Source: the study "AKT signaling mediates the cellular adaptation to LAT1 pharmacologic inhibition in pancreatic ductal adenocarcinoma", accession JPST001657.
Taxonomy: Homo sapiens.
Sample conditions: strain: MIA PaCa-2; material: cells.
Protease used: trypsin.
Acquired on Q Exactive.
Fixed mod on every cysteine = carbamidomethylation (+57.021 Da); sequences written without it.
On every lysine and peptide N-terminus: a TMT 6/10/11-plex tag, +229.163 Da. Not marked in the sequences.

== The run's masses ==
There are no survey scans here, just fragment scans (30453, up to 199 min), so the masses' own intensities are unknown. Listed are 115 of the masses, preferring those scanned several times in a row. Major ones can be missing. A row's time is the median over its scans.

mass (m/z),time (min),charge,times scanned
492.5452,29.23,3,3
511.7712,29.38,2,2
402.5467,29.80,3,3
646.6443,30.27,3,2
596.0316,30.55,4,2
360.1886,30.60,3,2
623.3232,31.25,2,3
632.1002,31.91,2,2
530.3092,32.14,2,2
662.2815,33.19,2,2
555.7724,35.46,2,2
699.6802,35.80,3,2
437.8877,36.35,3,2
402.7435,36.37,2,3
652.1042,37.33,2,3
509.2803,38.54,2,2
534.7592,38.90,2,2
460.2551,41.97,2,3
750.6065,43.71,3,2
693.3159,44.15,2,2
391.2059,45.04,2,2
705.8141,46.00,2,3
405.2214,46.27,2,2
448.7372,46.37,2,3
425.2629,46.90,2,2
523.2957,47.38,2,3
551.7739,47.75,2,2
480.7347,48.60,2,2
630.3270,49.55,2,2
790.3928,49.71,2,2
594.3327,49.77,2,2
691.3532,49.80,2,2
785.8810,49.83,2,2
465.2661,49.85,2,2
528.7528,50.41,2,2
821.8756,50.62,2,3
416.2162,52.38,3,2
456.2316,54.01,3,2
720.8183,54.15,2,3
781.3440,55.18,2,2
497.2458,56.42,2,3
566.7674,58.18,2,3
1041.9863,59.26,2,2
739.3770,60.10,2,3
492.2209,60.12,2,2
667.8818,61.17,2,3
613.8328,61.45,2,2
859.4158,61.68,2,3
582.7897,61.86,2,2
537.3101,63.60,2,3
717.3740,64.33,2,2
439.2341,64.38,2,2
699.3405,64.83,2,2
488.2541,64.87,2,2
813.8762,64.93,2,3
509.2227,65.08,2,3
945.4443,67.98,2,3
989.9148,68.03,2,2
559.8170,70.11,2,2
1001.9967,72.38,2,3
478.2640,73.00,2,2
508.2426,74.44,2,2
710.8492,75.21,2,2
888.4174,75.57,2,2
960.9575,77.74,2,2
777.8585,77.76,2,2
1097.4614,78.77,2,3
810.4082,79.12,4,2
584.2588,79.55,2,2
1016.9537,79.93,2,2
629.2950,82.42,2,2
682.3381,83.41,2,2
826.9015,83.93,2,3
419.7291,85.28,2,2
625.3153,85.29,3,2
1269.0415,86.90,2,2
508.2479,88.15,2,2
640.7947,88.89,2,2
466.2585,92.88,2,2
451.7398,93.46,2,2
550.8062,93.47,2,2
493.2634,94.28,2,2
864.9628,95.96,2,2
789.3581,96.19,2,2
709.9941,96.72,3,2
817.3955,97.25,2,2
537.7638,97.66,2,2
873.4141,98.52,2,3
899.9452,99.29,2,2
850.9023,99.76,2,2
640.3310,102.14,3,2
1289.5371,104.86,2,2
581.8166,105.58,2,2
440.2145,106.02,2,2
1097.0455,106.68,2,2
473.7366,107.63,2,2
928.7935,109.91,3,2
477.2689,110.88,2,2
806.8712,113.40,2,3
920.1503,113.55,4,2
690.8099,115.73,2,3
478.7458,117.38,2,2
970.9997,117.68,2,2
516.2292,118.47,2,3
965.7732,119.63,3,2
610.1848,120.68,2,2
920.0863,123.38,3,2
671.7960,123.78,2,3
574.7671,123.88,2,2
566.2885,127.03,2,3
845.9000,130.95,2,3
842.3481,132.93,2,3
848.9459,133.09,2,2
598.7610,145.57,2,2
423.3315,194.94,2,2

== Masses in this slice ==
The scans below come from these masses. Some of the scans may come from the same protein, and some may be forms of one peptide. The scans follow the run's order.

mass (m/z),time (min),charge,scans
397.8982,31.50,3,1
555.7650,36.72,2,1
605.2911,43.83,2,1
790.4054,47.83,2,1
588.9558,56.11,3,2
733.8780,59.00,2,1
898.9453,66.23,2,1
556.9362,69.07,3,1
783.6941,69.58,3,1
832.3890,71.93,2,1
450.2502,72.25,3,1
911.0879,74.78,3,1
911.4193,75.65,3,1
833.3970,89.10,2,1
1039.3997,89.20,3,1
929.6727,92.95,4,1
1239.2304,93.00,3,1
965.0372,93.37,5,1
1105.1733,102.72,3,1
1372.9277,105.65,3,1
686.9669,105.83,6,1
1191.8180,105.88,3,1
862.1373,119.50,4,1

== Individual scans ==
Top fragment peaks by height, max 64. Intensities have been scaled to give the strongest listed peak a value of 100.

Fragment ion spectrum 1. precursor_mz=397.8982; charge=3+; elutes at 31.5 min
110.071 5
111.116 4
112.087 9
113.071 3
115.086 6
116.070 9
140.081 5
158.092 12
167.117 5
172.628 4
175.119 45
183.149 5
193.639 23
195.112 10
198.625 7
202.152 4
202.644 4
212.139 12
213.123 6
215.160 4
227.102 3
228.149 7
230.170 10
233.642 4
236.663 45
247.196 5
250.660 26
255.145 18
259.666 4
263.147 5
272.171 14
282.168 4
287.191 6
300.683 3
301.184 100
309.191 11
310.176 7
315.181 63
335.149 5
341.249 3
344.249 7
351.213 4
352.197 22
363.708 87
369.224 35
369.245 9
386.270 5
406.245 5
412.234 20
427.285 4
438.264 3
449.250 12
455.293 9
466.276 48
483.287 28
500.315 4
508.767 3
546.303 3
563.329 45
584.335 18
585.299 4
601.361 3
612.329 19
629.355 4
Top candidate: RNEPPPPR [very high, 99%]
Protein: SAFB-like transcription modulator (SLTM, Q9NWH9)
Ion assignments:
| m/z | ion |
|---|---|
| 112.087 | imm(R-NH3) |
| 158.092 | y1-NH3 |
| 167.117 | int. PP-CO |
| 175.119 | y1 |
| 193.639 | b1^2+ |
| 195.112 | int. PP |
| 227.102 | int. EP |
| 230.170 | intact tag |
| 233.642 | y4^2+ |
| 250.660 | b2^2+ |
| 255.145 | y2-NH3 |
| 272.171 | y2 |
| 282.168 | y5^2+ |
| 315.181 | b3^2+ |
| 351.213 | y3-H2O |
| 352.197 | y3-NH3 |
| 363.708 | b4^2+ |
| 369.224 | y3 |
| 386.270 | b1 |
| 412.234 | b5^2+ |
| 449.250 | y4-NH3 |
| 466.276 | y4 |
| 483.287 | b2-NH3 |
| 500.315 | b2 |
| 546.303 | y5-NH3 |
| 563.329 | y5 |
| 601.361 | a3 |
| 612.329 | b3-NH3 |
| 629.355 | b3 |

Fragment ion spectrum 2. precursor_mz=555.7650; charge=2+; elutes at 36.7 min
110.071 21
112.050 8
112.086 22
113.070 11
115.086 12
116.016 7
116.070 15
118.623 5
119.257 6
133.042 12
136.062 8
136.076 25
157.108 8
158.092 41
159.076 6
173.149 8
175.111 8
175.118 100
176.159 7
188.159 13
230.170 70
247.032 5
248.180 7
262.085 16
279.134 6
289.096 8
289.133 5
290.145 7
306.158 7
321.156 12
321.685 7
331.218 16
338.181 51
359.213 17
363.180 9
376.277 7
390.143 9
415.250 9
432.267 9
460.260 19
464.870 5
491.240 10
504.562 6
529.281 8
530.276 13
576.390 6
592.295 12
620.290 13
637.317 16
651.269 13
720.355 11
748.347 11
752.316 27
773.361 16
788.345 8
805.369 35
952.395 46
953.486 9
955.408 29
Top candidate: ETCQGMR [very high, 99%]
Protein: DNA-directed RNA polymerase II subunit RPB2 (POLR2B, P30876)
Ion assignments:
| m/z | ion |
|---|---|
| 112.086 | imm(R-NH3) |
| 133.042 | imm(C(cam)) |
| 157.108 | y1-H2O |
| 158.092 | y1-NH3 |
| 175.118 | y1 |
| 230.170 | intact tag |
| 289.133 | y2-NH3 |
| 306.158 | y2 |
| 331.218 | a1 |
| 359.213 | b1 |
| 363.180 | y3 |
| 390.143 | int. TCQ |
| 432.267 | a2 |
| 460.260 | b2 |
| 491.240 | y4 |
| 592.295 | a3 |
| 620.290 | b3 |
| 651.269 | y5 |
| 720.355 | a4 |
| 748.347 | b4 |
| 752.316 | y6 |
| 788.345 | b5-NH3 |
| 805.369 | b5 |

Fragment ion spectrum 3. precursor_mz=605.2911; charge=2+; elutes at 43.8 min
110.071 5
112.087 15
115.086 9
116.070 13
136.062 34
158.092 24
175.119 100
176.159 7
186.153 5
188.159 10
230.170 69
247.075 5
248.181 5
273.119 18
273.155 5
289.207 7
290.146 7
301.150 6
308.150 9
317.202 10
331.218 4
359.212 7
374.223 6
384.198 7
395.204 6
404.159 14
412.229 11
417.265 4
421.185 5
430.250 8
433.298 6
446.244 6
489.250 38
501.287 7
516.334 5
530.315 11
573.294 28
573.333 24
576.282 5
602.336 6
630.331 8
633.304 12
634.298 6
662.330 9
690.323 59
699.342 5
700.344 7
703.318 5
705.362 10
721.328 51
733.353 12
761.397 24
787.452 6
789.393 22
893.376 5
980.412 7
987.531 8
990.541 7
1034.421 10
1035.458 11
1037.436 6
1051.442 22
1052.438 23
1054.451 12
Top candidate: SGDSGGVMDR [very high, 99%]
Protein: Peroxisomal ATPase PEX6 (PEX6, Q13608)
Ion assignments:
| m/z | ion |
|---|---|
| 112.087 | imm(R-NH3) |
| 158.092 | y1-NH3 |
| 175.119 | y1 |
| 230.170 | intact tag |
| 247.075 | int. MD |
| 273.119 | y2-NH3 |
| 289.207 | a1 |
| 290.146 | y2 |
| 301.150 | int. SGGV |
| 317.202 | b1 |
| 374.223 | b2 |
| 404.159 | y3-NH3 |
| 421.185 | y3 |
| 489.250 | b3 |
| 576.282 | b4 |
| 633.304 | b5 |
| 634.298 | y6 |
| 662.330 | a6 |
| 690.323 | b6 |
| 703.318 | y7-H2O |
| 721.328 | y7 |
| 761.397 | a7 |
| 789.393 | b7 |
| 893.376 | y9 |
| 1035.458 | b9 |

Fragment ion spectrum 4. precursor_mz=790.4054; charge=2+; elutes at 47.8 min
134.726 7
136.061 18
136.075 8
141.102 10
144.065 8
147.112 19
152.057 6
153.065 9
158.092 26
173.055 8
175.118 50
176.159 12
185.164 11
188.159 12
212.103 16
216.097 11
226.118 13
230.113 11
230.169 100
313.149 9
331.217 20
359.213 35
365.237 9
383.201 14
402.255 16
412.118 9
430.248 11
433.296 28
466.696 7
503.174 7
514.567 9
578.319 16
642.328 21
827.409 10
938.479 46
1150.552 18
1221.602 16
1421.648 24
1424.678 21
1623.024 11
Top candidate: EAPDGQGPGPQAAR [high, 85%]; or another sequence or form [very low, 15%]
Protein: Protein phosphatase 1 regulatory subunit 12C (PPP1R12C, Q9BZL4)
Ion assignments:
| m/z | ion |
|---|---|
| 158.092 | y1-NH3 |
| 175.118 | y1 |
| 212.103 | int. GPG |
| 230.169 | intact tag |
| 331.217 | a1 |
| 359.213 | b1 |
| 402.255 | a2 |
| 430.248 | b2 |
| 642.328 | b4 |
| 827.409 | b6 |
| 938.479 | y10 |
| 1150.552 | y12 |
| 1221.602 | y13 |

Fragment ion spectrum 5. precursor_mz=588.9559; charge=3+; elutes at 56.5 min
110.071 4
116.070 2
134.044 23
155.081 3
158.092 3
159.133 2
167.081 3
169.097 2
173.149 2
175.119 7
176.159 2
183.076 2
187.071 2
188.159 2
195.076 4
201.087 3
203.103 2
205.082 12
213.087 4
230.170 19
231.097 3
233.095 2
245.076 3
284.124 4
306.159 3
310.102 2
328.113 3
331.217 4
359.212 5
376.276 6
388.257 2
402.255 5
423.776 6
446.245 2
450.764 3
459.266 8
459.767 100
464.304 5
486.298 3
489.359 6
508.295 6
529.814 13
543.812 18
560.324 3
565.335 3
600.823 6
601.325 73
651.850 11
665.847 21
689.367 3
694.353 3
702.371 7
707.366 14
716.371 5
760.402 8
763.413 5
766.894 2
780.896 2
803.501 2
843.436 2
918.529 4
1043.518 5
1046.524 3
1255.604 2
Top candidate: ESKDPADETEAD [very high, 99%]
Protein: Stathmin (STMN1, P16949)
Ion assignments:
| m/z | ion |
|---|---|
| 134.044 | y1 |
| 169.097 | int. PA |
| 183.076 | int. EA-H2O |
| 187.071 | y2-H2O |
| 201.087 | int. EA |
| 203.103 | int. ET-CO |
| 205.082 | y2 |
| 213.087 | int. DP |
| 230.170 | intact tag |
| 231.097 | int. ET |
| 245.076 | int. DE |
| 284.124 | int. DPA |
| 331.217 | a1 |
| 359.212 | b1 |
| 402.255 | b3^2+ |
| 446.245 | b2 |
| 450.764 | b4-H2O^2+ |
| 459.767 | b4^2+ |
| 508.295 | b5^2+ |
| 543.812 | b6^2+ |
| 560.324 | int. SKD |
| 601.325 | b7^2+ |
| 665.847 | b8^2+ |
| 707.366 | b9-H2O^2+ |
| 716.371 | b9^2+ |
| 780.896 | b10^2+ |
| 803.501 | b3 |
| 918.529 | b4 |

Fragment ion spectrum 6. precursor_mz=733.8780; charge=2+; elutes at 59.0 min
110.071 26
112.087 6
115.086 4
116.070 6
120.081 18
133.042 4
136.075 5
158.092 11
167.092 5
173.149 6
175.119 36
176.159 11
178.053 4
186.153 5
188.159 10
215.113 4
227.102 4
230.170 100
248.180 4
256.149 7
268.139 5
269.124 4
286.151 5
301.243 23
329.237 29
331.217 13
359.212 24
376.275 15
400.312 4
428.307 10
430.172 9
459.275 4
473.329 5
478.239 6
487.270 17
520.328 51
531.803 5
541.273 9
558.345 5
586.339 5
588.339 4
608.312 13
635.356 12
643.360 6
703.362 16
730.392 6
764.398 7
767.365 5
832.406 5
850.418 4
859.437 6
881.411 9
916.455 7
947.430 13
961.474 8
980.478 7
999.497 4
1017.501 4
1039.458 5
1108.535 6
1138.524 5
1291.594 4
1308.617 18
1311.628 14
Top candidate: EQVGSEGTFQR [very high, 99%]
Protein: Angiogenic factor with G patch and FHA domains 1 (AGGF1, Q8N302)
Ion assignments:
| m/z | ion |
|---|---|
| 112.087 | imm(R-NH3) |
| 120.081 | imm(F) |
| 158.092 | y1-NH3 |
| 175.119 | y1 |
| 230.170 | intact tag |
| 286.151 | y2-NH3 |
| 331.217 | a1 |
| 359.212 | b1 |
| 459.275 | a2 |
| 487.270 | b2 |
| 558.345 | a3 |
| 586.339 | b3 |
| 608.312 | y5 |
| 643.360 | b4 |
| 730.392 | b5 |
| 859.437 | b6 |
| 881.411 | y8 |
| 916.455 | b7 |
| 980.478 | y9 |
| 999.497 | b8-H2O |
| 1017.501 | b8 |
| 1108.535 | y10 |

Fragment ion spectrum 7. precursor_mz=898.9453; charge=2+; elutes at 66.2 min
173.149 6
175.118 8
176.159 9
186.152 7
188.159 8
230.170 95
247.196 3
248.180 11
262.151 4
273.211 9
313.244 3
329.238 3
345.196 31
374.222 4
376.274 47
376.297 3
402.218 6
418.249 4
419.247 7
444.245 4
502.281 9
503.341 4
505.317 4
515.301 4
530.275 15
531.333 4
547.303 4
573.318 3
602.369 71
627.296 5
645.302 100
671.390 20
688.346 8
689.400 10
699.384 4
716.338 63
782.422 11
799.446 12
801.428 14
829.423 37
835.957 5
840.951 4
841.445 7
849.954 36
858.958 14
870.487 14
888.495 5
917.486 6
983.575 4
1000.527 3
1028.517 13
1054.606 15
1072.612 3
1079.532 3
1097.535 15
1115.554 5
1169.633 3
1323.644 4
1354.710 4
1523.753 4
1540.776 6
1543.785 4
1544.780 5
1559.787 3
Top candidate: DGQDAIAQS[+79.9663]PEK [very high, 99%]
Protein: SAFB-like transcription modulator (SLTM, Q9NWH9)
Ion assignments:
| m/z | ion |
|---|---|
| 230.170 | intact tag |
| 345.196 | b1 |
| 374.222 | a2 |
| 376.274 | y1 |
| 402.218 | b2 |
| 502.281 | a3 |
| 505.317 | y2 |
| 530.275 | b3 |
| 602.369 | y3 |
| 627.296 | b4-H2O |
| 645.302 | b4 |
| 671.390 | y4-H3PO4 |
| 688.346 | a5 |
| 716.338 | b5 |
| 799.446 | y5-H3PO4 |
| 801.428 | a6 |
| 829.423 | b6 |
| 849.954 | p-H3PO4^2+ |
| 870.487 | y6-H3PO4 |
| 983.575 | y7-H3PO4 |
| 1000.527 | a8 |
| 1028.517 | b8 |
| 1054.606 | y8-H3PO4 |
| 1097.535 | b9-H3PO4 |
| 1169.633 | y9-H3PO4 |
| 1323.644 | b11-H3PO4 |
| 1354.710 | y11-H3PO4 |

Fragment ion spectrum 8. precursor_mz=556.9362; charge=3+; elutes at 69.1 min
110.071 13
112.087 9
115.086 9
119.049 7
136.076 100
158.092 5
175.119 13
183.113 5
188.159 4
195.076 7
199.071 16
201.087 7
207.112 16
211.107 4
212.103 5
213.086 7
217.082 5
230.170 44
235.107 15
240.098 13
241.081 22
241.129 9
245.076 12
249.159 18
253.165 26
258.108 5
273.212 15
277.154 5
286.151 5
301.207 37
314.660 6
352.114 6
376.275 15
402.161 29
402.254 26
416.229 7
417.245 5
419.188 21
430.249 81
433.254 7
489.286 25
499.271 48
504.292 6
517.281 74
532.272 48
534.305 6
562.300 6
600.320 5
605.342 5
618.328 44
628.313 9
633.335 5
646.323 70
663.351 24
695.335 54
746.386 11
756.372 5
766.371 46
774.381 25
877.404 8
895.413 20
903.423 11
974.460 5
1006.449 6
Top candidate: AESEQEAYLRED [very high, 99%]
Protein: Diablo IAP-binding mitochondrial protein (DIABLO, Q9NR28)
Ion assignments:
| m/z | ion |
|---|---|
| 112.087 | imm(R-NH3) |
| 136.076 | imm(Y) |
| 199.071 | int. ES-H2O |
| 201.087 | int. EA |
| 207.112 | int. AY-CO |
| 217.082 | int. ES |
| 230.170 | intact tag |
| 235.107 | int. AY |
| 240.098 | int. EQ-H2O |
| 245.076 | y2-H2O |
| 249.159 | int. YL-CO |
| 258.108 | int. EQ |
| 273.212 | a1 |
| 277.154 | int. YL |
| 286.151 | int. RE |
| 301.207 | b1 |
| 402.161 | y3-NH3 |
| 402.254 | a2 |
| 419.188 | y3 |
| 430.249 | b2 |
| 433.254 | int. YLR |
| 489.286 | a3 |
| 499.271 | b3-H2O |
| 504.292 | int. AYLR |
| 517.281 | b3 |
| 532.272 | y4 |
| 562.300 | int. YLRE |
| 618.328 | a4 |
| 628.313 | b4-H2O |
| 646.323 | b4 |
| 695.335 | y5 |
| 746.386 | a5 |
| 756.372 | b5-H2O |
| 766.371 | y6 |
| 774.381 | b5 |
| 877.404 | y7-H2O |
| 895.413 | y7 |
| 903.423 | b6 |
| 974.460 | b7 |
| 1006.449 | y8-NH3 |

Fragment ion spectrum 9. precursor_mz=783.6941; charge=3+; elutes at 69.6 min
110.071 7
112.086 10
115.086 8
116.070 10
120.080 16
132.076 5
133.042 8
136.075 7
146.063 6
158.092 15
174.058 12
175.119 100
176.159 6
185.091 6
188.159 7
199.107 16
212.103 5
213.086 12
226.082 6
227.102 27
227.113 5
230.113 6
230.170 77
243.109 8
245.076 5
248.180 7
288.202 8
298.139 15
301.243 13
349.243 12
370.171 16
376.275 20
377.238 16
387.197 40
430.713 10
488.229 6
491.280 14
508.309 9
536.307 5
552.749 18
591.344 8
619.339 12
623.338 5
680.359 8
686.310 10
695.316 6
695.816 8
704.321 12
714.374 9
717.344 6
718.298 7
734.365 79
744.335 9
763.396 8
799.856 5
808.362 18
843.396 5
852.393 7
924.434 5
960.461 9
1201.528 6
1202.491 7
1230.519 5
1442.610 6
Top candidate: FNQDPEAVDEDRSTEPDR [high, 90%]
Protein: Arginyl-tRNA--protein transferase 1 (ATE1, O95260)
Ion assignments:
| m/z | ion |
|---|---|
| 112.086 | imm(R-NH3) |
| 120.080 | imm(F) |
| 158.092 | y1-NH3 |
| 175.119 | y1 |
| 185.091 | int. DP-CO |
| 199.107 | int. PE-CO |
| 213.086 | int. DP |
| 227.102 | int. PE |
| 230.170 | intact tag |
| 243.109 | int. NQ |
| 245.076 | int. DE |
| 298.139 | int. PEA |
| 349.243 | a1 |
| 370.171 | y3-NH3 |
| 377.238 | b1 |
| 387.197 | y3 |
| 430.713 | y7^2+ |
| 488.229 | y8^2+ |
| 491.280 | b2 |
| 552.749 | y9^2+ |
| 591.344 | a3 |
| 619.339 | b3 |
| 686.310 | y6-H2O |
| 695.316 | y12^2+ |
| 695.816 | y12^2+ iso1 |
| 704.321 | y6 |
| 717.344 | b4-NH3 |
| 734.365 | b4 |
| 799.856 | y14-NH3^2+ |
| 808.362 | y14^2+ |
| 843.396 | y7-NH3 |
| 960.461 | b6 |
| 1202.491 | y10-NH3 |

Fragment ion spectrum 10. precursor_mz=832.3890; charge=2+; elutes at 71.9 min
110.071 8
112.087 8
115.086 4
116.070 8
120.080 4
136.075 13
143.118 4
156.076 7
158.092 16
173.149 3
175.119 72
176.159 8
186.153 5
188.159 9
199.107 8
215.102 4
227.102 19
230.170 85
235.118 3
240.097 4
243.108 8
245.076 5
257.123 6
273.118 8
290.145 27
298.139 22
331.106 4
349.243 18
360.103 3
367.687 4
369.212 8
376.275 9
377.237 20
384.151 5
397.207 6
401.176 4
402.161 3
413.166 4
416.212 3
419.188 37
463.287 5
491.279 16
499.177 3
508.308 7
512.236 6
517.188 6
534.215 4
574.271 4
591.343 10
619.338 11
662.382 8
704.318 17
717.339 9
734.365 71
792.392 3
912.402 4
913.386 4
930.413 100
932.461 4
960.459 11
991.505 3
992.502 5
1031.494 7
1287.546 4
Against scan 9, the neutral mass is about 685.30 Da lighter. Recurring here: scan 9's b1, b2, b3, b4, b6 and y1.
Top candidate: FNQDPEAVDEDR [very high, 99%]
Protein: Arginyl-tRNA--protein transferase 1 (ATE1, O95260)
Ion assignments:
| m/z | ion |
|---|---|
| 112.087 | imm(R-NH3) |
| 120.080 | imm(F) |
| 158.092 | y1-NH3 |
| 175.119 | y1 |
| 199.107 | int. PE-CO |
| 215.102 | int. VD |
| 227.102 | int. PE |
| 230.170 | intact tag |
| 243.108 | int. NQ |
| 245.076 | int. DE |
| 273.118 | y2-NH3 |
| 290.145 | y2 |
| 298.139 | int. PEA |
| 349.243 | a1 |
| 360.103 | int. DED |
| 377.237 | b1 |
| 397.207 | int. PEAV |
| 401.176 | y3-H2O |
| 402.161 | y3-NH3 |
| 413.166 | int. DPEA |
| 419.188 | y3 |
| 463.287 | a2 |
| 491.279 | b2 |
| 512.236 | int. PEAVD |
| 517.188 | y4-NH3 |
| 534.215 | y4 |
| 591.343 | a3 |
| 619.338 | b3 |
| 704.318 | y6 |
| 717.339 | b4-NH3 |
| 734.365 | b4 |
| 912.402 | y8-H2O |
| 913.386 | y8-NH3 |
| 930.413 | y8 |
| 932.461 | a6 |
| 960.459 | b6 |
| 1031.494 | b7 |
| 1287.546 | y11 |

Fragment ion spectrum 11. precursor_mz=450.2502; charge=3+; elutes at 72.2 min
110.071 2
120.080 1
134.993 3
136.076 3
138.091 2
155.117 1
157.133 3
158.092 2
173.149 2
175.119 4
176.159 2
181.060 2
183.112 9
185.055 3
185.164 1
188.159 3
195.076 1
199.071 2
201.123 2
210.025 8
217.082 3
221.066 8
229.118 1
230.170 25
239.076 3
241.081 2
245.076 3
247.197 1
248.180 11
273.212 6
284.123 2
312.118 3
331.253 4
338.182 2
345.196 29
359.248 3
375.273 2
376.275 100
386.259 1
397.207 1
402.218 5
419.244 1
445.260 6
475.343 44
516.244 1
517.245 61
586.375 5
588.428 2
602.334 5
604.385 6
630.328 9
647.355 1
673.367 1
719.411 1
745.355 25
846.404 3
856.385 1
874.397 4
Top candidate: N[+0.9840]GDLDEVK [very high, 99%]
Protein: Myotrophin (MTPN, P58546)
Ion assignments:
| m/z | ion |
|---|---|
| 201.123 | int. DL-CO |
| 217.082 | int. DE-CO |
| 229.118 | int. DL |
| 230.170 | intact tag |
| 245.076 | int. DE |
| 345.196 | b1 |
| 359.248 | y1-NH3 |
| 376.275 | y1 |
| 402.218 | b2 |
| 475.343 | y2 |
| 517.245 | b3 |
| 586.375 | y3-H2O |
| 602.334 | a4 |
| 604.385 | y3 |
| 630.328 | b4 |
| 719.411 | y4 |
| 745.355 | b5 |
| 846.404 | a6 |
| 856.385 | b6-H2O |
| 874.397 | b6 |

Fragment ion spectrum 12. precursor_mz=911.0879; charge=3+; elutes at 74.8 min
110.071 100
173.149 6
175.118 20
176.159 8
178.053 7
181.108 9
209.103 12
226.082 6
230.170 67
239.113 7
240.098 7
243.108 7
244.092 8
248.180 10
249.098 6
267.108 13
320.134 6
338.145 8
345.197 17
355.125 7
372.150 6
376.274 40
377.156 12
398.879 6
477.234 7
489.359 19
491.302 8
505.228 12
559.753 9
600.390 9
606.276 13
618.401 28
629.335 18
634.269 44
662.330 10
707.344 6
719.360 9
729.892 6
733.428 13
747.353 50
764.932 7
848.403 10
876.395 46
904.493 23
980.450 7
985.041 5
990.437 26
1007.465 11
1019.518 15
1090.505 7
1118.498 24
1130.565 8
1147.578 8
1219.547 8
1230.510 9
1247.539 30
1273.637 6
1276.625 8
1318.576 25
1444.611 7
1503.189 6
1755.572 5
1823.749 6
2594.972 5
Top candidate: DCELENQEAHEQDGNDELK [very high, 99%]
Protein: SAFB-like transcription modulator (SLTM, Q9NWH9)
Ion assignments:
| m/z | ion |
|---|---|
| 110.071 | imm(H) |
| 181.108 | int. AH-CO |
| 209.103 | int. AH |
| 226.082 | int. EN-H2O |
| 230.170 | intact tag |
| 239.113 | int. HE-CO |
| 243.108 | int. NQ |
| 244.092 | int. EN |
| 249.098 | int. HE-H2O |
| 267.108 | int. HE |
| 320.134 | int. EAH-H2O |
| 338.145 | int. EAH |
| 345.197 | b1 |
| 372.150 | int. ENQ |
| 376.274 | y1 |
| 477.234 | a2 |
| 489.359 | y2 |
| 505.228 | b2 |
| 600.390 | y3-H2O |
| 606.276 | a3 |
| 618.401 | y3 |
| 634.269 | b3 |
| 707.344 | y10^2+ |
| 719.360 | a4 |
| 733.428 | y4 |
| 747.353 | b4 |
| 848.403 | a5 |
| 876.395 | b5 |
| 904.493 | y6 |
| 990.437 | b6 |
| 1019.518 | y7 |
| 1090.505 | a7 |
| 1118.498 | b7 |
| 1147.578 | y8 |
| 1219.547 | a8 |
| 1230.510 | b8-NH3 |
| 1247.539 | b8 |
| 1276.625 | y9 |
| 1318.576 | b9 |

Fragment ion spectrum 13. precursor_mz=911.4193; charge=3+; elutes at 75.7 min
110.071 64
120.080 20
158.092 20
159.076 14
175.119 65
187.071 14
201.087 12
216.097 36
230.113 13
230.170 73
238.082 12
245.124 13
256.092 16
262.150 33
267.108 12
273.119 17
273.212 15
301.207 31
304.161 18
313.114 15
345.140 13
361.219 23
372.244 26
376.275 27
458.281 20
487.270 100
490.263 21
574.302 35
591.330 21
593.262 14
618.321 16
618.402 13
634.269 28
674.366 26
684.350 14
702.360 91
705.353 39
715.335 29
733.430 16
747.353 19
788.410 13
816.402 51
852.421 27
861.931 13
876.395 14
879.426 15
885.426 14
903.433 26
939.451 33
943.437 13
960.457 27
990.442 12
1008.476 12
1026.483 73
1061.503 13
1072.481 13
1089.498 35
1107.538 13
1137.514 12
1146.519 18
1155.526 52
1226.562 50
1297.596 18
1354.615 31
Top candidate: DCELENQEAHEQDGN[+0.9840]DELK [very low, 30%]; or DCELENQEAHEQDGNDELK at M+1 [very low, 30%]; or another sequence or form [low, 40%]
Protein: SAFB-like transcription modulator (SLTM, Q9NWH9), if the peptide is right
Ion assignments, assuming the first:
| m/z | ion |
|---|---|
| 110.071 | imm(H) |
| 230.170 | intact tag |
| 376.275 | y1 |
| 618.402 | y3 |
| 634.269 | b3 |
| 733.430 | y4 |
| 747.353 | b4 |
| 876.395 | b5 |
| 990.442 | b6 |

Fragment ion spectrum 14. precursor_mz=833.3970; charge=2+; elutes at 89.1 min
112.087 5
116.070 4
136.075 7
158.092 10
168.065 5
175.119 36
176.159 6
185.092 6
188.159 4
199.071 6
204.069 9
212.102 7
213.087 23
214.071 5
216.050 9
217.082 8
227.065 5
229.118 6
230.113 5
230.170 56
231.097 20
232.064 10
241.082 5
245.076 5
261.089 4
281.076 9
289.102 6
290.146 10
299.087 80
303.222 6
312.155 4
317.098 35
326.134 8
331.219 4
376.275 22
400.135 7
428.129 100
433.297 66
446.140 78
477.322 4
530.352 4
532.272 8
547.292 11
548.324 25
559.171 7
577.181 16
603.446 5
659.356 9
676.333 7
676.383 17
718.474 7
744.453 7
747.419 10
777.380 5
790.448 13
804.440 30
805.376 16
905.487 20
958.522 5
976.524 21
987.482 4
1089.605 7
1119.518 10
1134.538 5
Top candidate: TTDEELSELEDR [moderate, 75%]; or another sequence or form [very low, 25%]
Protein: Melanophilin (MLPH, Q9BV36), if the peptide is right
Ion assignments:
| m/z | ion |
|---|---|
| 112.087 | imm(R-NH3) |
| 158.092 | y1-NH3 |
| 175.119 | y1 |
| 230.170 | intact tag |
| 290.146 | y2 |
| 303.222 | a1 |
| 331.219 | b1 |
| 532.272 | y4 |
| 547.292 | b3 |
| 676.333 | b4 |
| 777.380 | a5 |
| 805.376 | b5 |
| 987.482 | b7-H2O |
| 1119.518 | y9 |
| 1134.538 | b8 |

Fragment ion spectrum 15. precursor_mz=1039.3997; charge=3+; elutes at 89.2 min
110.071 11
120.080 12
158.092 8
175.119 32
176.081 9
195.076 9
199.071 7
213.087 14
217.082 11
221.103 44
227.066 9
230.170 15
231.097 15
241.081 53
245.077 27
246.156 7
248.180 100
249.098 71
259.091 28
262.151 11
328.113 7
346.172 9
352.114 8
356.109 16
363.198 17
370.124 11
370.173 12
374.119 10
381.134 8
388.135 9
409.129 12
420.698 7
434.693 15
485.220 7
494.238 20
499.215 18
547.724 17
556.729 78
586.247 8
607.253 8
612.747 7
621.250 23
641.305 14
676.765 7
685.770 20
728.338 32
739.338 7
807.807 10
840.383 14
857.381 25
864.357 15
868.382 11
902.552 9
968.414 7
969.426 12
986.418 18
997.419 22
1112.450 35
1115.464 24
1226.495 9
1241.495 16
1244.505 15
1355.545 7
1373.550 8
Top candidate: Q[-17.0265]HCTEEDEEEDEEEEEESFMTSR [moderate, 70%]; or another sequence or form [very low, 30%]
Protein: Serine/threonine-protein phosphatase 4 regulatory subunit 2 (PPP4R2, Q9NY27), if the peptide is right
Ion assignments:
| m/z | ion |
|---|---|
| 110.071 | imm(H) |
| 120.080 | imm(F) |
| 158.092 | y1-NH3 |
| 175.119 | y1 |
| 199.071 | int. ES-H2O |
| 213.087 | int. TE-H2O |
| 217.082 | int. ES |
| 227.066 | int. ED-H2O |
| 230.170 | intact tag |
| 231.097 | int. TE |
| 241.081 | int. EE-H2O |
| 245.077 | int. ED |
| 259.091 | int. EE |
| 262.151 | y2 |
| 346.172 | y3-NH3 |
| 356.109 | int. EED-H2O |
| 363.198 | y3 |
| 370.124 | int. EEE-H2O |
| 370.173 | b4^2+ |
| 374.119 | int. EED |
| 388.135 | int. EEE |
| 434.693 | b5^2+ |
| 494.238 | y4 |
| 499.215 | b6^2+ |
| 547.724 | b7-H2O^2+ |
| 556.729 | b7^2+ |
| 621.250 | b8^2+ |
| 641.305 | y5 |
| 676.765 | b9-H2O^2+ |
| 685.770 | b9^2+ |
| 728.338 | y6 |
| 739.338 | b4 |
| 807.807 | b11^2+ |
| 840.383 | a5 |
| 857.381 | y7 |
| 868.382 | b5 |
| 968.414 | y8-H2O |
| 969.426 | a6 |
| 986.418 | y8 |
| 997.419 | b6 |
| 1112.450 | b7 |
| 1115.464 | y9 |
| 1226.495 | y10-H2O |
| 1241.495 | b8 |
| 1244.505 | y10 |
| 1355.545 | y11-H2O |
| 1373.550 | y11 |

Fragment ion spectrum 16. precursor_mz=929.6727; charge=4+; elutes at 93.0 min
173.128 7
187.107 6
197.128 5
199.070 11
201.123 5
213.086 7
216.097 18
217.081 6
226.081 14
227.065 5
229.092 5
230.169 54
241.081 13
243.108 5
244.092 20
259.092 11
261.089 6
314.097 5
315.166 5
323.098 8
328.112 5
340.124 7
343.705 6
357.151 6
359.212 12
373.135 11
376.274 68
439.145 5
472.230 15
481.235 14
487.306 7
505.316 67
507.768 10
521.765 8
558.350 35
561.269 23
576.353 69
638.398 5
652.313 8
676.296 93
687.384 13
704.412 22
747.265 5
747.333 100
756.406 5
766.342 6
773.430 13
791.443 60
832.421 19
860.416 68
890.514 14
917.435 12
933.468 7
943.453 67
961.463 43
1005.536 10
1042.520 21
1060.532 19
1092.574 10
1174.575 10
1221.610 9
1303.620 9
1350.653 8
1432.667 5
Top candidate: ESDDALTVNEETSEENNQMEESDVSQAEK [very high, 99%]
Protein: Serine/threonine-protein phosphatase 4 regulatory subunit 2 (PPP4R2, Q9NY27)
Ion assignments:
| m/z | ion |
|---|---|
| 173.128 | int. TV-CO |
| 187.107 | int. VS |
| 199.070 | int. SE-H2O |
| 201.123 | int. TV |
| 216.097 | int. SQ |
| 217.081 | int. SE |
| 226.081 | int. NE-H2O |
| 229.092 | int. NN |
| 230.169 | intact tag |
| 241.081 | int. EE-H2O |
| 243.108 | int. NQ |
| 244.092 | int. NE |
| 259.092 | int. EE |
| 261.089 | int. ME |
| 315.166 | int. TVN |
| 343.705 | y4-H2O^2+ |
| 357.151 | int. NNQ |
| 359.212 | b1 |
| 373.135 | int. NEE |
| 376.274 | y1 |
| 487.306 | y2-H2O |
| 505.316 | y2 |
| 561.269 | b3 |
| 576.353 | y3 |
| 676.296 | b4 |
| 687.384 | y4-NH3 |
| 704.412 | y4 |
| 747.333 | b5 |
| 773.430 | y5-H2O |
| 791.443 | y5 |
| 832.421 | a6 |
| 860.416 | b6 |
| 890.514 | y6 |
| 933.468 | a7 |
| 943.453 | b7-H2O |
| 961.463 | b7 |
| 1005.536 | y7 |
| 1042.520 | b8-H2O |
| 1060.532 | b8 |
| 1092.574 | y8 |
| 1174.575 | b9 |
| 1221.610 | y9 |
| 1303.620 | b10 |
| 1350.653 | y10 |
| 1432.667 | b11 |

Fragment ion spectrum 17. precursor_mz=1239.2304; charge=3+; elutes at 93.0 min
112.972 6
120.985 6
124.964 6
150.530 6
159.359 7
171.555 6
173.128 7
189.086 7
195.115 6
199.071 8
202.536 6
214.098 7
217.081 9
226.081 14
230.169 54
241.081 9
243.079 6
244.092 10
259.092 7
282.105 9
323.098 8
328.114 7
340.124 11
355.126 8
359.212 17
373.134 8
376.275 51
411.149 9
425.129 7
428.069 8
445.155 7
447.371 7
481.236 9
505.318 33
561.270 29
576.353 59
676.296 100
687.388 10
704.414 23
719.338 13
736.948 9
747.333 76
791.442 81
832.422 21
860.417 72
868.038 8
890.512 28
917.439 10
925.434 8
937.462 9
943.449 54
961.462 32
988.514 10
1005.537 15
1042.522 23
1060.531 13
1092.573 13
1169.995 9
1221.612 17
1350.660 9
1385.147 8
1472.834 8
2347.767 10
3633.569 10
Same neutral mass as scan 16, in a different charge state and at about the same time. Recurring here: that scan's y3, y4, y5, y6, y7, y8, y9 and y10.
Top candidate: ESDDALTVNEETSEENNQMEESDVSQAEK [very high, 99%]
Protein: Serine/threonine-protein phosphatase 4 regulatory subunit 2 (PPP4R2, Q9NY27)
Ion assignments:
| m/z | ion |
|---|---|
| 189.086 | int. TS |
| 199.071 | int. SE-H2O |
| 217.081 | int. SE |
| 226.081 | int. NE-H2O |
| 230.169 | intact tag |
| 241.081 | int. EE-H2O |
| 244.092 | int. NE |
| 259.092 | int. EE |
| 355.126 | int. NEE-H2O |
| 359.212 | b1 |
| 373.134 | int. NEE |
| 376.275 | y1 |
| 505.318 | y2 |
| 561.270 | b3 |
| 576.353 | y3 |
| 676.296 | b4 |
| 687.388 | y4-NH3 |
| 704.414 | y4 |
| 719.338 | a5 |
| 747.333 | b5 |
| 791.442 | y5 |
| 832.422 | a6 |
| 860.417 | b6 |
| 890.512 | y6 |
| 943.449 | b7-H2O |
| 961.462 | b7 |
| 988.514 | y7-NH3 |
| 1005.537 | y7 |
| 1042.522 | b8-H2O |
| 1060.531 | b8 |
| 1092.573 | y8 |
| 1221.612 | y9 |
| 1350.660 | y10 |

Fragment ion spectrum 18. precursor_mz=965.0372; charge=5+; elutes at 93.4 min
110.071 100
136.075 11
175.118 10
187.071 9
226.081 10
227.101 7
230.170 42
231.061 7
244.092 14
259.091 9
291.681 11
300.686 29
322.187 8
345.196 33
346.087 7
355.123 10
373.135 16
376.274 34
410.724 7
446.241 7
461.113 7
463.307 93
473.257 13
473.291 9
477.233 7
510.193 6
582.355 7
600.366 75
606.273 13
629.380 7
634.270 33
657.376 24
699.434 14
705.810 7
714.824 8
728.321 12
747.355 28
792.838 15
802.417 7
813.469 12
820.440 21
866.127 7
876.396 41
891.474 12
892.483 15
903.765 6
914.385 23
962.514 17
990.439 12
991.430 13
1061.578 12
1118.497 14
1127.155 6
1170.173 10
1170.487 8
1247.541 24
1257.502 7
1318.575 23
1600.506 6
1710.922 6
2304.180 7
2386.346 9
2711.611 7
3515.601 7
Top candidate: DCELENQEAHEQDGNDELKDSEEFGENEEENVHSK at M+1 [moderate, 70%]; or DCELENQEAHEQDGN[+0.9840]DELKDSEEFGENEEENVHSK [very low, 10%]; or DCELENQEAHEQDGNDELKDSEEFGEN[+0.9840]EEENVHSK [very low, 5%]
Protein: SAFB-like transcription modulator (SLTM, Q9NWH9)
Ion assignments, assuming the first:
| m/z | ion |
|---|---|
| 110.071 | imm(H) |
| 187.071 | int. GE |
| 226.081 | int. EN-H2O |
| 230.170 | intact tag |
| 244.092 | int. EN |
| 259.091 | int. EE |
| 291.681 | y3-H2O^2+ |
| 300.686 | y3^2+ |
| 345.196 | b1 |
| 355.123 | int. EQD-H2O |
| 373.135 | int. EQD |
| 376.274 | y1 |
| 463.307 | y2 |
| 473.291 | int. KD |
| 477.233 | a2 |
| 510.193 | int. HEQD |
| 582.355 | y3-H2O |
| 600.366 | y3 |
| 606.273 | a3 |
| 634.270 | b3 |
| 699.434 | y4 |
| 728.321 | b10^2+ |
| 747.355 | b4 |
| 792.838 | b11^2+ |
| 813.469 | y5 |
| 876.396 | b5 |
| 914.385 | b13^2+ |
| 990.439 | b6 |
| 1118.497 | b7 |
| 1247.541 | b8 |
| 1318.575 | b9 |

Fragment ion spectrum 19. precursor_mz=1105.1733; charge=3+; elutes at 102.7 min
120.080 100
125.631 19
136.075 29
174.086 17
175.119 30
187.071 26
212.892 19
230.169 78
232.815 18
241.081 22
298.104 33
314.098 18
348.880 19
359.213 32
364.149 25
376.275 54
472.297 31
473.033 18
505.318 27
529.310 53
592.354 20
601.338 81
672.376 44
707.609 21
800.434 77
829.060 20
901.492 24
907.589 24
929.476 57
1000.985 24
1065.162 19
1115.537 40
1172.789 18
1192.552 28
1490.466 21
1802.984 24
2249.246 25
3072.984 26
Top candidate: EIEAQEGEDDTFLTAQDGEEEENEK [high, 90%]
Protein: SAFB-like transcription modulator (SLTM, Q9NWH9)
Ion assignments:
| m/z | ion |
|---|---|
| 120.080 | imm(F) |
| 187.071 | int. EG |
| 230.169 | intact tag |
| 359.213 | b1 |
| 364.149 | int. DTF |
| 376.275 | y1 |
| 472.297 | b2 |
| 505.318 | y2 |
| 601.338 | b3 |
| 672.376 | b4 |
| 800.434 | b5 |
| 929.476 | b6 |
| 1115.537 | b8 |
| 1192.552 | y8 |

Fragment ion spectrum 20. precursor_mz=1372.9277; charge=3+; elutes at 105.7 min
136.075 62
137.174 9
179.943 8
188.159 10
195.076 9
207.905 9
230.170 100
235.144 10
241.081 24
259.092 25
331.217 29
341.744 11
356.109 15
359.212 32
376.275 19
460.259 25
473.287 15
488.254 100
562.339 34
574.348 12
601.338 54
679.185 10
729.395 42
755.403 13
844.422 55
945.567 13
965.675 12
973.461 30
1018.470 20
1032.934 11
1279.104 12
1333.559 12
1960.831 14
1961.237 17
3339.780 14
Top candidate: EEIQDEEDDDDYVEEGEEEEEEEEGGLRGEK [high, 90%]
Protein: Acidic leucine-rich nuclear phosphoprotein 32 family member E (ANP32E, Q9BTT0)
Ion assignments:
| m/z | ion |
|---|---|
| 136.075 | imm(Y) |
| 230.170 | intact tag |
| 241.081 | int. EE-H2O |
| 259.092 | int. EE |
| 331.217 | a1 |
| 359.212 | b1 |
| 376.275 | y1 |
| 460.259 | a2 |
| 473.287 | y7^2+ |
| 488.254 | b2 |
| 562.339 | y3 |
| 601.338 | b3 |
| 729.395 | b4 |
| 844.422 | b5 |
| 945.567 | y7 |
| 973.461 | b6 |

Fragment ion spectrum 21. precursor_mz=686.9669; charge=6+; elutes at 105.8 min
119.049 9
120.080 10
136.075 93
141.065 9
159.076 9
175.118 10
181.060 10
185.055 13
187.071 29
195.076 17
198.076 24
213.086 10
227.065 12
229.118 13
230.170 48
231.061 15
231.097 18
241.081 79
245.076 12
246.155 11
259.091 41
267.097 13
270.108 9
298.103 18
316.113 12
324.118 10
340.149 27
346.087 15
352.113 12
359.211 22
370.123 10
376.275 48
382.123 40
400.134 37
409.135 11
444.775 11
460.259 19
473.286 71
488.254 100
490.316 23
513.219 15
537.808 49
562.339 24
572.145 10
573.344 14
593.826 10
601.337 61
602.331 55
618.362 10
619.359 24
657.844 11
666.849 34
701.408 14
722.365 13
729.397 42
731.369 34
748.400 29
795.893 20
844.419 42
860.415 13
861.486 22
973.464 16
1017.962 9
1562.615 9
The same neutral mass as scan 20, at another charge and at about the same time. Recurring here: that scan's b2, b3, b4, b5, b6, y1, y3 and y7^2+.
Top candidate: EEIQDEEDDDDYVEEGEEEEEEEEGGLRGEK [very high, 99%]
Protein: Acidic leucine-rich nuclear phosphoprotein 32 family member E (ANP32E, Q9BTT0)
Ion assignments:
| m/z | ion |
|---|---|
| 136.075 | imm(Y) |
| 159.076 | int. EG-CO |
| 187.071 | int. EG |
| 227.065 | int. DE-H2O |
| 229.118 | int. VE |
| 230.170 | intact tag |
| 231.061 | int. DD |
| 231.097 | int. EE-CO |
| 241.081 | int. EE-H2O |
| 245.076 | int. DE |
| 259.091 | int. EE |
| 298.103 | int. EEG-H2O |
| 316.113 | int. EEG |
| 346.087 | int. DDD |
| 359.211 | b1 |
| 376.275 | y1 |
| 444.775 | y6^2+ |
| 460.259 | a2 |
| 473.286 | y7^2+ |
| 488.254 | b2 |
| 537.808 | y8^2+ |
| 562.339 | y3 |
| 573.344 | a3 |
| 601.337 | b3 |
| 602.331 | y9^2+ |
| 657.844 | y10-H2O^2+ |
| 666.849 | y10^2+ |
| 701.408 | y4-NH3 |
| 722.365 | y11-H2O^2+ |
| 729.397 | b4 |
| 731.369 | y11^2+ |
| 795.893 | y12^2+ |
| 844.419 | b5 |
| 860.415 | y13^2+ |
| 973.464 | b6 |
| 1017.962 | y16^2+ |
| 1562.615 | b11 |

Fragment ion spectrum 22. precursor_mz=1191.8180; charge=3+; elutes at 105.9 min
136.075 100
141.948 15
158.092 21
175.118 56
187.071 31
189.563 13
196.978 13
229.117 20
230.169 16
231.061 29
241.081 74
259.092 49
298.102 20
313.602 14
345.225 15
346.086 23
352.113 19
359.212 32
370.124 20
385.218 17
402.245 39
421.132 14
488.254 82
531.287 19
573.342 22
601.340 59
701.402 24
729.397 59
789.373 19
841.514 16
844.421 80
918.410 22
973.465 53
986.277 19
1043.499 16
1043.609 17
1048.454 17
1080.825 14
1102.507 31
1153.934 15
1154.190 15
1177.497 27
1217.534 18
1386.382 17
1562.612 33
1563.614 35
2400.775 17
Compared with scan 21, this peptide measures about 543.33 Da lighter. The peaks in common include scan 21's b1, b2, b3, b4, b5, b6 and b11.
Top candidate: EEIQDEEDDDDYVEEGEEEEEEEEGGLR [very high, 99%]
Protein: Acidic leucine-rich nuclear phosphoprotein 32 family member E (ANP32E, Q9BTT0)
Ion assignments:
| m/z | ion |
|---|---|
| 136.075 | imm(Y) |
| 158.092 | y1-NH3 |
| 175.118 | y1 |
| 187.071 | int. EG |
| 229.117 | int. VE |
| 230.169 | intact tag |
| 231.061 | int. DD |
| 241.081 | int. EE-H2O |
| 259.092 | int. EE |
| 345.225 | y3 |
| 346.086 | int. DDD |
| 359.212 | b1 |
| 385.218 | y4-NH3 |
| 402.245 | y4 |
| 488.254 | b2 |
| 531.287 | y5 |
| 573.342 | a3 |
| 601.340 | b3 |
| 701.402 | a4 |
| 729.397 | b4 |
| 789.373 | y7 |
| 844.421 | b5 |
| 918.410 | y8 |
| 973.465 | b6 |
| 1102.507 | b7 |
| 1217.534 | b8 |
| 1562.612 | b11 |
| 1563.614 | b11 iso1 |

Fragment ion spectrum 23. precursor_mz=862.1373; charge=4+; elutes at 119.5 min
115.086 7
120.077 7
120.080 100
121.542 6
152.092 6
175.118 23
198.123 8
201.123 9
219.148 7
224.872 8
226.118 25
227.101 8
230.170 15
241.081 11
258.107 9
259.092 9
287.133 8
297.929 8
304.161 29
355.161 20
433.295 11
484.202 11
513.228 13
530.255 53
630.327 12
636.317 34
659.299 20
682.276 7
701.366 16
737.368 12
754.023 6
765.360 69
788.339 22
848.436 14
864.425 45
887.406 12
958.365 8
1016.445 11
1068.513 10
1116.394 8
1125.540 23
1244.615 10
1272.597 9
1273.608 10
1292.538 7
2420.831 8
Top candidate: YQDEVFGGFVTEPQEESEEEVEEPEER [very high, 99%]
Protein: Ras GTPase-activating protein-binding protein 1 (G3BP1, Q13283)
Ion assignments:
| m/z | ion |
|---|---|
| 120.080 | imm(F) |
| 175.118 | y1 |
| 198.123 | int. PQ-CO |
| 201.123 | int. VT |
| 226.118 | int. PQ |
| 227.101 | int. EP |
| 230.170 | intact tag |
| 241.081 | int. EE-H2O |
| 258.107 | int. QE |
| 259.092 | int. EE |
| 287.133 | y2-NH3 |
| 304.161 | y2 |
| 355.161 | int. EPQ |
| 484.202 | int. EPQE |
| 513.228 | y4-NH3 |
| 530.255 | y4 |
| 636.317 | b3 |
| 659.299 | y5 |
| 737.368 | a4 |
| 765.360 | b4 |
| 788.339 | y6 |
| 864.425 | b5 |
| 887.406 | y7 |
| 1016.445 | y8 |
| 1068.513 | b7 |
| 1125.540 | b8 |
| 1244.615 | a9 |
| 1272.597 | b9 |
| 1273.608 | b9 iso1 |

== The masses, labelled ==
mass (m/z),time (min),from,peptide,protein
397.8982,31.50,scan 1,RNEPPPPR,SLTM
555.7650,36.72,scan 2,ETCQGMR,POLR2B
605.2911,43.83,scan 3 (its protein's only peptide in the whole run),SGDSGGVMDR,PEX6 (rests on one peptide)
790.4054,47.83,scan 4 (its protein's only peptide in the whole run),EAPDGQGPGPQAAR,PPP1R12C (rests on one peptide)
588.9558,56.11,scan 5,ESKDPADETEAD,STMN1
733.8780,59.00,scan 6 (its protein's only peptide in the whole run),EQVGSEGTFQR,AGGF1 (rests on one peptide)
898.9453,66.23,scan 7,DGQDAIAQS[+79.9663]PEK,SLTM
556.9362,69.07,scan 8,AESEQEAYLRED,DIABLO
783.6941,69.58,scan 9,FNQDPEAVDEDRSTEPDR,ATE1
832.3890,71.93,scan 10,FNQDPEAVDEDR,ATE1
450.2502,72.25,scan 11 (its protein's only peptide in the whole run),N[+0.9840]GDLDEVK,MTPN (rests on one peptide)
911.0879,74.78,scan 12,DCELENQEAHEQDGNDELK,SLTM
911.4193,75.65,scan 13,DCELENQEAHEQDGN[+0.9840]DELK (only a guess),"SLTM, if the peptide is right"
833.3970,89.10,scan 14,TTDEELSELEDR (uncertain),"MLPH, if the peptide is right"
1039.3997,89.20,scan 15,Q[-17.0265]HCTEEDEEEDEEEEEESFMTSR (uncertain),"PPP4R2, if the peptide is right"
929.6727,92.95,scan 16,ESDDALTVNEETSEENNQMEESDVSQAEK,PPP4R2
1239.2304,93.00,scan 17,ESDDALTVNEETSEENNQMEESDVSQAEK,PPP4R2
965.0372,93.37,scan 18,DCELENQEAHEQDGNDELKDSEEFGENEEENVHSK at M+1 (uncertain),SLTM
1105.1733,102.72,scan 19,EIEAQEGEDDTFLTAQDGEEEENEK,SLTM
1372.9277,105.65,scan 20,EEIQDEEDDDDYVEEGEEEEEEEEGGLRGEK,ANP32E
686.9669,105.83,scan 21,EEIQDEEDDDDYVEEGEEEEEEEEGGLRGEK,ANP32E
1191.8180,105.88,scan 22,EEIQDEEDDDDYVEEGEEEEEEEEGGLR,ANP32E
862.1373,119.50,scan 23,YQDEVFGGFVTEPQEESEEEVEEPEER,G3BP1

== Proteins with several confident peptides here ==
- Scans 1, 7, 12, 18 and 19: 5 peptides of SAFB-like transcription modulator (SLTM, Q9NWH9). These scans cover residues 106-140, 172-196, 281-292 and 828-835 of its 1034 residues. Scan 13 may belong here too.
- Scans 9 and 10: 2 peptides of Arginyl-tRNA--protein transferase 1 (ATE1, O95260). These scans cover residues 453-470 of its 518 residues.
- Scans 20, 21 and 22: 2 peptides of Acidic leucine-rich nuclear phosphoprotein 32 family member E (ANP32E, Q9BTT0). These scans cover residues 224-254 of its 268 residues.